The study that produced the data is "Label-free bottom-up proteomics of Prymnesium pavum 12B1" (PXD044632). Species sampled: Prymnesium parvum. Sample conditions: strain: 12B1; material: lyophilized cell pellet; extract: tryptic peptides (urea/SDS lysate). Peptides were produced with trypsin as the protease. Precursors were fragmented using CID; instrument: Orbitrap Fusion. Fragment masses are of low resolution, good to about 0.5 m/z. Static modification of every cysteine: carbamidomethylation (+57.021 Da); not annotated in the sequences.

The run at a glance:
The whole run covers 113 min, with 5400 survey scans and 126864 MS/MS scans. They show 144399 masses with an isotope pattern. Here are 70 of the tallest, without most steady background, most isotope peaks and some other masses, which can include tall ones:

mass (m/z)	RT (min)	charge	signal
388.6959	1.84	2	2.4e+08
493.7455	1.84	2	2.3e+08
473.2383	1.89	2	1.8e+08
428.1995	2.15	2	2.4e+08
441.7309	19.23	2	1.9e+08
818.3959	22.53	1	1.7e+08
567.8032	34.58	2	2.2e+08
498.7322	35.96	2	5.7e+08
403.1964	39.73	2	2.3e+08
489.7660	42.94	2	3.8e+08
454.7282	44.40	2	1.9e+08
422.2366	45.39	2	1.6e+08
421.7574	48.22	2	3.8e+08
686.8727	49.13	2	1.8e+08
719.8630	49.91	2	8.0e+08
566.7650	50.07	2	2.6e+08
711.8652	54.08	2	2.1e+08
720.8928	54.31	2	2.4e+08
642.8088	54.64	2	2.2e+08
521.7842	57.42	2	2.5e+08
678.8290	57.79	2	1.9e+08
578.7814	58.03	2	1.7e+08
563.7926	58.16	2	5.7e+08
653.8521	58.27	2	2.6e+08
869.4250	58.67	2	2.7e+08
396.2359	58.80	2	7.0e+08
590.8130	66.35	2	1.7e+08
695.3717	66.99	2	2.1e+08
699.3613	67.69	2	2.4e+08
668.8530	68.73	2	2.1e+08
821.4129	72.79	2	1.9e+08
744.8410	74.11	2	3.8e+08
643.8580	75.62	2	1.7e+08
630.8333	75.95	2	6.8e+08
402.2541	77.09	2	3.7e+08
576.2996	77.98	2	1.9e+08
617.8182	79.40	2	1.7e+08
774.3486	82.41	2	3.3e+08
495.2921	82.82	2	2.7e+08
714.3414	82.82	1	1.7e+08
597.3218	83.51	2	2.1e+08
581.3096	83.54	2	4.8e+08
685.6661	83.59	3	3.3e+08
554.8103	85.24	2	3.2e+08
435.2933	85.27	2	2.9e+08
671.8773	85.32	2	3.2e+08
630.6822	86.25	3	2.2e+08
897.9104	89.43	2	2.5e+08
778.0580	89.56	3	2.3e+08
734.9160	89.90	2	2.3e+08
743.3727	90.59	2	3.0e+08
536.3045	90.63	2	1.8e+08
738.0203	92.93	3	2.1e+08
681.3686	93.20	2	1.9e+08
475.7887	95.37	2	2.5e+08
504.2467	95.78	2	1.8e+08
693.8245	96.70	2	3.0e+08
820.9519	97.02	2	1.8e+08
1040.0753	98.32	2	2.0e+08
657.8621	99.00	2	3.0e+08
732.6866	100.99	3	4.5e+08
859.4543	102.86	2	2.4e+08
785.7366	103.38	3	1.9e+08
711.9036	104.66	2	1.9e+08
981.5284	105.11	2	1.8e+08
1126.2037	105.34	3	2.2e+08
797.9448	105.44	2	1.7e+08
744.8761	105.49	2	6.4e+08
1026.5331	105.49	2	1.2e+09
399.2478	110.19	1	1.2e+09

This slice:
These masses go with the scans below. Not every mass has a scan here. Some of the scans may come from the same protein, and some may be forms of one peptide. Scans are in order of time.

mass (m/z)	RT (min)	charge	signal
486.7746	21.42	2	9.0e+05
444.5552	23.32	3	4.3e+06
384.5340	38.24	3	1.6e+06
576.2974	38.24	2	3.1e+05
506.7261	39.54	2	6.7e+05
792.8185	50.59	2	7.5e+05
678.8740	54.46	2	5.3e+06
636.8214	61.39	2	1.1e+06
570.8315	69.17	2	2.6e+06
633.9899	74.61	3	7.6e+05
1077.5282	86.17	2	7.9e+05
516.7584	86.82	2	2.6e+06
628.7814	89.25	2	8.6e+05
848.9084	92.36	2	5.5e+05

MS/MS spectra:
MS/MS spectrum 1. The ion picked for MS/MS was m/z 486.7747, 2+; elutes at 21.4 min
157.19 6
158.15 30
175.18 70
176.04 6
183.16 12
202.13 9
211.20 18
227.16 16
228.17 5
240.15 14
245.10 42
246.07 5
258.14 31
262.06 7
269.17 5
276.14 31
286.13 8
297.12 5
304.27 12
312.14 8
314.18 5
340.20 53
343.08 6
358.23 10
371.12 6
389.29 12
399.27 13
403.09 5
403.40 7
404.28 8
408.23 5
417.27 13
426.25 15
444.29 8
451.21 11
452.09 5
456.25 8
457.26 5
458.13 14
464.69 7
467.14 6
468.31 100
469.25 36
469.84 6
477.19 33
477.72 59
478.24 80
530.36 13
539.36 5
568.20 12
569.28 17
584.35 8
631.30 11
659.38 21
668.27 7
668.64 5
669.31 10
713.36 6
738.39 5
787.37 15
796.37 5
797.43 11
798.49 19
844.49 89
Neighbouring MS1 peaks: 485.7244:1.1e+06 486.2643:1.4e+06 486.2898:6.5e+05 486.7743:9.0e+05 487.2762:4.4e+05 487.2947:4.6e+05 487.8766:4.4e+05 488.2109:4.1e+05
Leading candidate: KGQELLER
ID confidence: secure
Interpreted peaks: 175.18 is y1 | 304.27 is y2 | 417.27 is y3 | 530.36 is y4 | 659.38 is y5 | 787.37 is y6 | 844.49 is y7 | 314.18 is b3 | 669.31 is b6 | 798.49 is b7 | 157.19 is y1-H2O | 399.27 is y3-H2O | 297.12 is b3-NH3 | 426.25 is b4-NH3 | 539.36 is b5-NH3 | 158.15 is a2 or y1-NH3 | 286.13 is a3 or y2-H2O | 478.24 is precursor-H2O++

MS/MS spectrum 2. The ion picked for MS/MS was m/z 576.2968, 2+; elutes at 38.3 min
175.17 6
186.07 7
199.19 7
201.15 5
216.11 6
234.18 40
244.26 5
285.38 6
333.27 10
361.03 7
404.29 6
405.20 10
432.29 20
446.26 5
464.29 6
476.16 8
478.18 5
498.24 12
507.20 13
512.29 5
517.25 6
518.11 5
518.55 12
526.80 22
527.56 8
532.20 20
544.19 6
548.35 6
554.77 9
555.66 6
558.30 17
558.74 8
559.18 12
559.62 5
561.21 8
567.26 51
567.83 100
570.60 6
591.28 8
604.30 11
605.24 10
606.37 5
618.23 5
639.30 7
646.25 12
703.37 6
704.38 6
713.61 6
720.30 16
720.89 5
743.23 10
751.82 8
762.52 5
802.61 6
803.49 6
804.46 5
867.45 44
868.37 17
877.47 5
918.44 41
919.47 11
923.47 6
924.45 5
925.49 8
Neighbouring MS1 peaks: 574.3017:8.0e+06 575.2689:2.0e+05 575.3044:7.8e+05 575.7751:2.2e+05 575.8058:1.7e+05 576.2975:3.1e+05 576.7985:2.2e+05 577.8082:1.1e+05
Leading candidate: VGKFELEDSK
ID confidence: secure
Interpreted peaks: 234.18 is y2 | 478.18 is y4 | 591.28 is y5 | 720.30 is y6 | 867.45 is y7 | 498.24 is y8++ | 526.80 is y9++ | 432.29 is b4 | 561.21 is b5 | 918.44 is b8 | 216.11 is y2-H2O | 703.37 is y6-NH3 | 544.19 is b5-NH3 | 404.29 is a4 | 567.26 is precursor-H2O++ | 868.37 is y7 M+1 | 919.47 is b8 M+1

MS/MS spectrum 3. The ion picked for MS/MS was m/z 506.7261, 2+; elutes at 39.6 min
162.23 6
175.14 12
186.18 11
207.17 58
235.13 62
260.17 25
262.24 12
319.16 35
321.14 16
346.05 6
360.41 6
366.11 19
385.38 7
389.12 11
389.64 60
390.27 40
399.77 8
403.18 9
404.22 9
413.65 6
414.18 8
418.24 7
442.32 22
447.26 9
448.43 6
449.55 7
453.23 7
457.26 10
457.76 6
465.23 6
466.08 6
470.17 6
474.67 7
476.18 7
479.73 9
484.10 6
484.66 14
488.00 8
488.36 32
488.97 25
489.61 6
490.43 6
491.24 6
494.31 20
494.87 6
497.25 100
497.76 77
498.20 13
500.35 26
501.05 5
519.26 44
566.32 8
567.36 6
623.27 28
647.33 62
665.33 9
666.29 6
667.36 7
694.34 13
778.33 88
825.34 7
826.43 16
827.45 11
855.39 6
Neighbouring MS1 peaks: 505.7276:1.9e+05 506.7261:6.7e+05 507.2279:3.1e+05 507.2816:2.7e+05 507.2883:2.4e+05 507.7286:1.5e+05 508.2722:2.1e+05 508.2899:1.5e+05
Leading candidate: SFMQEAGSR
ID confidence: secure
Interpreted peaks: 175.14 is y1 | 262.24 is y2 | 319.16 is y3 | 390.27 is y4 | 519.26 is y5 | 260.17 is y5++ | 647.33 is y6 | 778.33 is y7 | 389.64 is y7++ | 235.13 is b2 | 366.11 is b3 | 494.31 is b4 | 623.27 is b5 | 694.34 is b6 | 476.18 is b4-H2O | 207.17 is a2 | 497.25 is precursor-H2O++

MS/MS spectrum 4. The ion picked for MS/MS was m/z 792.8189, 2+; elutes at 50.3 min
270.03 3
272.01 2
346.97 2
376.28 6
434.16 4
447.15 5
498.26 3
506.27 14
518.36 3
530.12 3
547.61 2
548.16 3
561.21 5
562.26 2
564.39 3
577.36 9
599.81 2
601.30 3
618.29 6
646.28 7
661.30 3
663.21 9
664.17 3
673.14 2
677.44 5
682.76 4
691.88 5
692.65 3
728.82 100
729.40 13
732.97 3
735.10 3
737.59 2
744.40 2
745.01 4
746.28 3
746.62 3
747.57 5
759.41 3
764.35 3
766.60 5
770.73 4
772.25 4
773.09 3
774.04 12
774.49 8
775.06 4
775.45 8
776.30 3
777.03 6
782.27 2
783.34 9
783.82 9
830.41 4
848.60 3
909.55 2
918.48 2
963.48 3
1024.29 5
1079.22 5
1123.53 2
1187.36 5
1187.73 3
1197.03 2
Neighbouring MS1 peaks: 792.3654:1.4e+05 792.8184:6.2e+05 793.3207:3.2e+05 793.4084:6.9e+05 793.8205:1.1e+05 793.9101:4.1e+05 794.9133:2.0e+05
Leading candidate: GAPGDYDDGCAPAYR
ID confidence: secure
Interpreted peaks: 506.27 is y4 | 577.36 is y5 | 1024.29 is y9 | 1187.36 is y10 | 728.82 is y13++ | 561.21 is b6 | 1079.22 is b11 | 783.82 is precursor-H2O++ | 562.26 is b6 M+1

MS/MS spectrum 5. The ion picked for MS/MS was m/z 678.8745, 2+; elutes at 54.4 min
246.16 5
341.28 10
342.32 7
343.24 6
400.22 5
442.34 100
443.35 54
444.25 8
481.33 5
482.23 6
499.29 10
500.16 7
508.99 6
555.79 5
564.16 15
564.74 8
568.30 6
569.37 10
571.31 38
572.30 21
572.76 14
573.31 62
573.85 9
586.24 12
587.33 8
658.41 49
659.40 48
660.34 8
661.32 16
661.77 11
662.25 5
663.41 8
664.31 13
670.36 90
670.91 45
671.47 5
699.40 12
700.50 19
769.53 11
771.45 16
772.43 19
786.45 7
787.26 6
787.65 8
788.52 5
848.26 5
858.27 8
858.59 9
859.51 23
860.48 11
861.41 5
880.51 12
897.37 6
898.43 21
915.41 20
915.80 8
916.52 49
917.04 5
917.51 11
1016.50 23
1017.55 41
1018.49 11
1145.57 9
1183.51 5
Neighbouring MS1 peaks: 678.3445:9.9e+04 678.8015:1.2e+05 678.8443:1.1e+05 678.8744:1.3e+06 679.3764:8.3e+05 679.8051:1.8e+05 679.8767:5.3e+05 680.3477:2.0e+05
Leading candidate: VIQTGSLSEPVAR
ID confidence: secure
Interpreted peaks: 246.16 is y2 | 571.31 is y5 | 658.41 is y6 | 771.45 is y7 | 858.59 is y8 | 1016.50 is y10 | 508.99 is y10++ | 572.76 is y11++ | 341.28 is b3 | 499.29 is b5 | 586.24 is b6 | 699.40 is b7 | 786.45 is b8 | 481.33 is b5-H2O | 482.23 is b5-NH3 | 568.30 is b6-H2O | 569.37 is b6-NH3 | 769.53 is b8-NH3 | 442.34 is y4 or b4 | 898.43 is b9-NH3 or y9-NH3 | 915.41 is y9 or b9

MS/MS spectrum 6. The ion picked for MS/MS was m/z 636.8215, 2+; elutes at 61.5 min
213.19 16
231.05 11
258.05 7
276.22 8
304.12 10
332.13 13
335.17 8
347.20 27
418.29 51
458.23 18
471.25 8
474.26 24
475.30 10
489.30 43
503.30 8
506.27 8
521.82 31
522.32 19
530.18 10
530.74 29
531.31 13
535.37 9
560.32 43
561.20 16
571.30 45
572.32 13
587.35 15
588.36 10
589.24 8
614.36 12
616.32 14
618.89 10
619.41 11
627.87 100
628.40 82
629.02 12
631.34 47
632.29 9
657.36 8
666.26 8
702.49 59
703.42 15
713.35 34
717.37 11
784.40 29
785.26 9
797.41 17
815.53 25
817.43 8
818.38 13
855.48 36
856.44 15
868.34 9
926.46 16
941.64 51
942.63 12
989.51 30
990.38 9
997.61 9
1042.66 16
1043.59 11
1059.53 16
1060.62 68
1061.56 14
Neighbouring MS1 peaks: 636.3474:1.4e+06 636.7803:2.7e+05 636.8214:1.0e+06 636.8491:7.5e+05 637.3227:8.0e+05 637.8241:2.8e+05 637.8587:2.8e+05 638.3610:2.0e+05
Leading candidate: AADEALAAAAAAEK
ID confidence: secure
Interpreted peaks: 276.22 is y2 | 347.20 is y3 | 418.29 is y4 | 489.30 is y5 | 560.32 is y6 | 631.34 is y7 | 702.49 is y8 | 815.53 is y9 | 258.05 is b3 | 458.23 is b5 | 571.30 is b6 | 713.35 is b8 | 784.40 is b9 | 855.48 is b10 | 926.46 is b11 | 997.61 is b12 | 471.25 is y5-H2O | 614.36 is y7-NH3 or a7 | 627.87 is precursor-H2O++ | 561.20 is y6 M+1 | 572.32 is b6 M+1 | 632.29 is y7 M+1 | 703.42 is y8 M+1 | 785.26 is b9 M+1 | 856.44 is b10 M+1

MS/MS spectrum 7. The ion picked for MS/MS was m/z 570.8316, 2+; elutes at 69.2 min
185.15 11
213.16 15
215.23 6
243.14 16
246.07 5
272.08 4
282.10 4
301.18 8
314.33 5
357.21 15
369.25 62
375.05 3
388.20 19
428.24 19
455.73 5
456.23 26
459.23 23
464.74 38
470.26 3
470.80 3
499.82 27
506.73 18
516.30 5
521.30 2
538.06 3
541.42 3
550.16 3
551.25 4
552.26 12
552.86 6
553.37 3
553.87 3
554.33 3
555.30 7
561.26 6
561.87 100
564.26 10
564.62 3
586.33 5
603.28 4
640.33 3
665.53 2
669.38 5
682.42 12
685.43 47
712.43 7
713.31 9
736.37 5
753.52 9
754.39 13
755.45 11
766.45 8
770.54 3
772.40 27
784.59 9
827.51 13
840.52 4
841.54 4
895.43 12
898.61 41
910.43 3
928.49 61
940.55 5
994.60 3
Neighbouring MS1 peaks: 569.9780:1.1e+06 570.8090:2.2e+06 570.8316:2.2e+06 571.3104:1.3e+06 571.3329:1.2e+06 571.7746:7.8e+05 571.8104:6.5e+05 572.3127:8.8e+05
Leading candidate: LENVLLASGPK
ID confidence: secure
Interpreted peaks: 301.18 is y3 | 388.20 is y4 | 459.23 is y5 | 685.43 is y7 | 784.59 is y8 | 898.61 is y9 | 243.14 is b2 | 357.21 is b3 | 456.23 is b4 | 682.42 is b6 | 753.52 is b7 | 840.52 is b8 | 994.60 is b10 | 555.30 is y6-NH3 | 766.45 is y8-H2O | 551.25 is b5-H2O | 552.26 is b5-NH3 | 736.37 is b7-NH3 | 215.23 is a2 | 428.24 is a4 | 561.87 is precursor-H2O++

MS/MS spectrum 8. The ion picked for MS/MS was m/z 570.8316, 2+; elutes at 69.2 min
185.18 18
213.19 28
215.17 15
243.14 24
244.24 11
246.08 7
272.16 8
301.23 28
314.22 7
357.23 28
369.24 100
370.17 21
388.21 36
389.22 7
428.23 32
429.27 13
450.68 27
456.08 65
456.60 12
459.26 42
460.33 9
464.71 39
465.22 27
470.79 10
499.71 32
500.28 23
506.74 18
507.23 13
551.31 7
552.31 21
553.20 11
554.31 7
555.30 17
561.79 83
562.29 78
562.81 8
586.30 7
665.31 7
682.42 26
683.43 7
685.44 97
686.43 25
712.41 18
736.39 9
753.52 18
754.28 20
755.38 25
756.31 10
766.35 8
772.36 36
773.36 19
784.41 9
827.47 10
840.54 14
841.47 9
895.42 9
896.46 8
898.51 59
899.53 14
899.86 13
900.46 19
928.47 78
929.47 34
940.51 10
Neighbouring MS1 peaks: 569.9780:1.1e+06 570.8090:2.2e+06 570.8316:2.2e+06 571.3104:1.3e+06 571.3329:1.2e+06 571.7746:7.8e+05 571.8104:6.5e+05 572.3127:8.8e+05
The same precursor as scan 7 and at about the same time. Shared peaks include that scan's b7, b8, y3, y4, y5, y7, y8 and y9.
Leading candidate: LENVLLASGPK
ID confidence: secure
Interpreted peaks: 301.23 is y3 | 388.21 is y4 | 459.26 is y5 | 685.44 is y7 | 784.41 is y8 | 898.51 is y9 | 243.14 is b2 | 357.23 is b3 | 682.42 is b6 | 753.52 is b7 | 840.54 is b8 | 555.30 is y6-NH3 | 551.31 is b5-H2O | 552.31 is b5-NH3 | 665.31 is b6-NH3 | 736.39 is b7-NH3 | 215.17 is a2 | 428.23 is a4 | 561.79 is precursor-H2O++ | 389.22 is y4 M+1 | 460.33 is y5 M+1 | 683.43 is b6 M+1 | 686.43 is y7 M+1 | 841.47 is b8 M+1 | 899.53 is y9 M+1

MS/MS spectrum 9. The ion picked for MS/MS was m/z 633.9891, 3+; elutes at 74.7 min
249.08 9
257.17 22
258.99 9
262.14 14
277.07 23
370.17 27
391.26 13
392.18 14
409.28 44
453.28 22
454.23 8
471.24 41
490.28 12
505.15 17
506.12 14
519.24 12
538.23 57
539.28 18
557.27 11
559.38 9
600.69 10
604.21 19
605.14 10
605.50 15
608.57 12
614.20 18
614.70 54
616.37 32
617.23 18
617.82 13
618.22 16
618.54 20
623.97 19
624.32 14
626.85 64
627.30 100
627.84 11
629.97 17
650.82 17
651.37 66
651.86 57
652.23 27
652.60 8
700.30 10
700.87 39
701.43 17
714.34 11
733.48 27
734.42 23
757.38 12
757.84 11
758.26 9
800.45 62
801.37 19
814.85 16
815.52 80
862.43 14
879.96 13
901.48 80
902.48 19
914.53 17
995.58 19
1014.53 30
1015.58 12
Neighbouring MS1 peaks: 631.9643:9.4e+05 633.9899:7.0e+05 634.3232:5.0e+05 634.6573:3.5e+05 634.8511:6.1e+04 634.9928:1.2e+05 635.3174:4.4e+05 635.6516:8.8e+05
Leading candidate: unassigned

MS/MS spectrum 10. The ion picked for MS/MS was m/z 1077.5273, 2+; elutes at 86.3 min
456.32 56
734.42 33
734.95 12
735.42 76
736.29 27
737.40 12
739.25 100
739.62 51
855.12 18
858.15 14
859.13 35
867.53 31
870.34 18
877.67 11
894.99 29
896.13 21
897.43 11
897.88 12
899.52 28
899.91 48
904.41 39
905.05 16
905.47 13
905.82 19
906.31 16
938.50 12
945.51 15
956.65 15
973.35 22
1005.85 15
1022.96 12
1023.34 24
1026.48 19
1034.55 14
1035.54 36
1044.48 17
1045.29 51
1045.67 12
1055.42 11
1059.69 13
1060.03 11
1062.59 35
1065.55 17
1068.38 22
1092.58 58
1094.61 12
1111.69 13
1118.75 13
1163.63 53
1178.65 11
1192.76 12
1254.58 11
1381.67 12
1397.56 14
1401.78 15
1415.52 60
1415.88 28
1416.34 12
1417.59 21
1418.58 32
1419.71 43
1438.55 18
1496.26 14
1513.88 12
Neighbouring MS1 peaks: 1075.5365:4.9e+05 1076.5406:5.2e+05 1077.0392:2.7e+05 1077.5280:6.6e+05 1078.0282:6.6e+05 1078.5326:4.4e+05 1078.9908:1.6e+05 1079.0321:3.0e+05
Leading candidate: DAGLSNTGGFAAGPAQPADPLAR
ID confidence: secure
Interpreted peaks: 456.32 is y4 | 739.25 is y7 | 867.53 is y8 | 938.50 is y9 | 1035.54 is y10 | 1092.58 is y11 | 1163.63 is y12 | 1381.67 is y14 | 1438.55 is y15 | 899.91 is y19++ | 1062.59 is b12 | 1415.52 is b16 | 973.35 is b11-H2O | 1044.48 is b12-H2O | 1397.56 is b16-H2O | 1068.38 is precursor-H2O++

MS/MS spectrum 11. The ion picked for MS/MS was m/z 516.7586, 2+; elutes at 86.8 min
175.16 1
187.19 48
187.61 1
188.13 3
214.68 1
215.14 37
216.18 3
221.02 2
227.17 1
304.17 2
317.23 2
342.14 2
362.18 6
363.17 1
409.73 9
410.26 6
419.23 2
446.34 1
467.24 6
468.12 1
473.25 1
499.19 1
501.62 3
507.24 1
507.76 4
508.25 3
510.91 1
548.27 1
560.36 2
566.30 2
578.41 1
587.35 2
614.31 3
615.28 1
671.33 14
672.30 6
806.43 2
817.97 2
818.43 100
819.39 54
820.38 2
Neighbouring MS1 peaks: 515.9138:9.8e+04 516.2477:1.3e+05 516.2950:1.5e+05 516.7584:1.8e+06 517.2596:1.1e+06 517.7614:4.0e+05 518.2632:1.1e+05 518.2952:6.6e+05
Leading candidate: TIFGFYER
ID confidence: secure
Interpreted peaks: 175.16 is y1 | 304.17 is y2 | 467.24 is y3 | 614.31 is y4 | 671.33 is y5 | 818.43 is y6 | 409.73 is y6++ | 215.14 is b2 | 362.18 is b3 | 419.23 is b4 | 566.30 is b5 | 187.19 is a2 | 507.76 is precursor-H2O++ | 363.17 is b3 M+1 | 468.12 is y3 M+1 | 615.28 is y4 M+1 | 672.30 is y5 M+1 | 819.39 is y6 M+1

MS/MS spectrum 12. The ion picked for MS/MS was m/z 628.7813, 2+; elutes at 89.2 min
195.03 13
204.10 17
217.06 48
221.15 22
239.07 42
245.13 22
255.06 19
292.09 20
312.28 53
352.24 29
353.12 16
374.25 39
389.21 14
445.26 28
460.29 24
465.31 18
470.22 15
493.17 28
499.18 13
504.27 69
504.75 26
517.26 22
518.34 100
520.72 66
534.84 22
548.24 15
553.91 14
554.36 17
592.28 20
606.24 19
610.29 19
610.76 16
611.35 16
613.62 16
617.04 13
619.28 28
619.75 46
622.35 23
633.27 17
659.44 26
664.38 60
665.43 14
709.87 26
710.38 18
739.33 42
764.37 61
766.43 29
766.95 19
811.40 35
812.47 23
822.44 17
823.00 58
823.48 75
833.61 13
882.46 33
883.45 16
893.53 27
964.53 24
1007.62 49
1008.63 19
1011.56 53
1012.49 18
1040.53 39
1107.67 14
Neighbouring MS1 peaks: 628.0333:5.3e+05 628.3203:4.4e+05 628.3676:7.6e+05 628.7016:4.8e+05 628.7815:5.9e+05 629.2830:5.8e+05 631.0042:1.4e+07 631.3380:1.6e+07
Leading candidate: SEFEMDPVFR
ID confidence: secure
Interpreted peaks: 518.34 is y4 | 633.27 is y5 | 764.37 is y6 | 893.53 is y7 | 1040.53 is y8 | 520.72 is y8++ | 217.06 is b2 | 493.17 is b4 | 739.33 is b6 | 606.24 is b5-H2O | 465.31 is a4 | 619.75 is precursor-H2O++

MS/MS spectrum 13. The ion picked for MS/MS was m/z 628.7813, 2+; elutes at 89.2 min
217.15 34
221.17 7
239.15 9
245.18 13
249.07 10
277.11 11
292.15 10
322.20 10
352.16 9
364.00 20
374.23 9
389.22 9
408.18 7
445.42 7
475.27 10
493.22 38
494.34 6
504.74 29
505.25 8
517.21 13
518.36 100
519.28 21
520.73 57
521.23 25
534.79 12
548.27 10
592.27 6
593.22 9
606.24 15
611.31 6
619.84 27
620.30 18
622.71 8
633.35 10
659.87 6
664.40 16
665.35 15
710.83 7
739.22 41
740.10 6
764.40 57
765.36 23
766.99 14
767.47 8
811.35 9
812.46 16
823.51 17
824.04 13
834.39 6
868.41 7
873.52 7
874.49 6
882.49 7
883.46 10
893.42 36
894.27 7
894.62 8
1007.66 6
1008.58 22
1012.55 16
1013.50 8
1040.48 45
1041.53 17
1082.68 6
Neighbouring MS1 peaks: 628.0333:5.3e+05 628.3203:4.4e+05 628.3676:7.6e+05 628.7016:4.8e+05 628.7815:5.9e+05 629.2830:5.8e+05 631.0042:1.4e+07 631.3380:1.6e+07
The same precursor as scan 12 and at about the same time. The peaks in common include that scan's b4, b6, y4, y5, y6, y7, y8 and y8++.
Leading candidate: SEFEMDPVFR
ID confidence: secure
Interpreted peaks: 322.20 is y2 | 518.36 is y4 | 633.35 is y5 | 764.40 is y6 | 893.42 is y7 | 1040.48 is y8 | 520.73 is y8++ | 217.15 is b2 | 493.22 is b4 | 739.22 is b6 | 475.27 is b4-H2O | 606.24 is b5-H2O | 619.84 is precursor-H2O++ | 494.34 is b4 M+1 | 519.28 is y4 M+1 | 740.10 is b6 M+1 | 765.36 is y6 M+1 | 894.27 is y7 M+1 | 1041.53 is y8 M+1

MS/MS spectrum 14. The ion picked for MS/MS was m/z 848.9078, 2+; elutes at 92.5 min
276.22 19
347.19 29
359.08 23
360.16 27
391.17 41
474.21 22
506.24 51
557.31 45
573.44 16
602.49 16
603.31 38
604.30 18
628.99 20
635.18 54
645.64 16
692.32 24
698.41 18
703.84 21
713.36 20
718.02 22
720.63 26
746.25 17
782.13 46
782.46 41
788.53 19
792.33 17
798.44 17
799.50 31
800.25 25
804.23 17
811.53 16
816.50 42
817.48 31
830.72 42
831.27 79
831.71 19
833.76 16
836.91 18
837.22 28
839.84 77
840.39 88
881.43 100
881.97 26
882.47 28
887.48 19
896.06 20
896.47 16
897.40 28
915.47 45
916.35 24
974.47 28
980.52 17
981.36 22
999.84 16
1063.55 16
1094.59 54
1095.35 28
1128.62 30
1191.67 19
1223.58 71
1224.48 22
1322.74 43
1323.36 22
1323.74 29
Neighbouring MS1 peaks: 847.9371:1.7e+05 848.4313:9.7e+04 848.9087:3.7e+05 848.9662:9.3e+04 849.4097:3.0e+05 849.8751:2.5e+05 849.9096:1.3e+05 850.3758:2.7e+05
Leading candidate: FGAVVENVVFEDESR
ID confidence: secure
Interpreted peaks: 391.17 is y3 | 506.24 is y4 | 635.18 is y5 | 782.13 is y6 | 881.43 is y7 | 980.52 is y8 | 1094.59 is y9 | 1223.58 is y10 | 1322.74 is y11 | 276.22 is b3 | 474.21 is b5 | 603.31 is b6 | 816.50 is b8 | 915.47 is b9 | 1191.67 is b11 | 798.44 is b8-H2O | 897.40 is b9-H2O | 347.19 is a4 | 839.84 is precursor-H2O++ | 604.30 is b6 M+1 | 916.35 is b9 M+1 | 1224.48 is y10 M+1

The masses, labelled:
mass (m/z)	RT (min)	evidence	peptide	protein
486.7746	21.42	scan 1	KGQELLER	Uncharacterized protein (A0AB34JCI1)
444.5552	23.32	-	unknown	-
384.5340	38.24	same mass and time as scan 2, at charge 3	VGKFELEDSK	Protein kinase domain-containing protein (A0AB34IL67)
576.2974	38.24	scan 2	VGKFELEDSK	Protein kinase domain-containing protein (A0AB34IL67)
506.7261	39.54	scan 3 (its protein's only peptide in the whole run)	SFMQEAGSR	Peptidase S9 prolyl oligopeptidase catalytic domain-containing protein (A0AB34JS30) (rests on one peptide)
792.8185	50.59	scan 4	GAPGDYDDGCAPAYR	Protein kinase domain-containing protein (A0AB34IL67)
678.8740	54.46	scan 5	VIQTGSLSEPVAR	Protein kinase domain-containing protein (A0AB34IL67)
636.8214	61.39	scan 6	AADEALAAAAAAEK	Calponin-homology (CH) domain-containing protein (A0AB34J560)
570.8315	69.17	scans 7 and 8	LENVLLASGPK	Protein kinase domain-containing protein (A0AB34IL67)
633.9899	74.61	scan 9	unknown	-
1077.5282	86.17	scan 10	DAGLSNTGGFAAGPAQPADPLAR	Uncharacterized protein (A0AB34JCI1)
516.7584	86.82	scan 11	TIFGFYER	Protein kinase domain-containing protein (A0AB34IL67)
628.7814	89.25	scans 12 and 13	SEFEMDPVFR	phosphoenolpyruvate carboxykinase (ATP) (A0AB34JSS8)
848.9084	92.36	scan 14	FGAVVENVVFEDESR	phosphoenolpyruvate carboxykinase (ATP) (A0AB34JSS8)

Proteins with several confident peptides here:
- Scans 1 and 10: 2 peptides of Uncharacterized protein (AB1Y20_003257, A0AB34JCI1). These scans cover residues 99-121 and 125-132 of its 217 residues.
- Scans 2, 4, 5, 7, 8 and 11: 5 peptides of Protein kinase domain-containing protein (AB1Y20_013284, A0AB34IL67). These scans cover residues 5-14, 94-106, 131-141, 241-248 and 312-326 of its 354 residues.
- Scans 12, 13 and 14: 2 peptides of phosphoenolpyruvate carboxykinase (ATP) (AB1Y20_018832, A0AB34JSS8). These scans cover residues 347-361 and 513-522 of its 584 residues.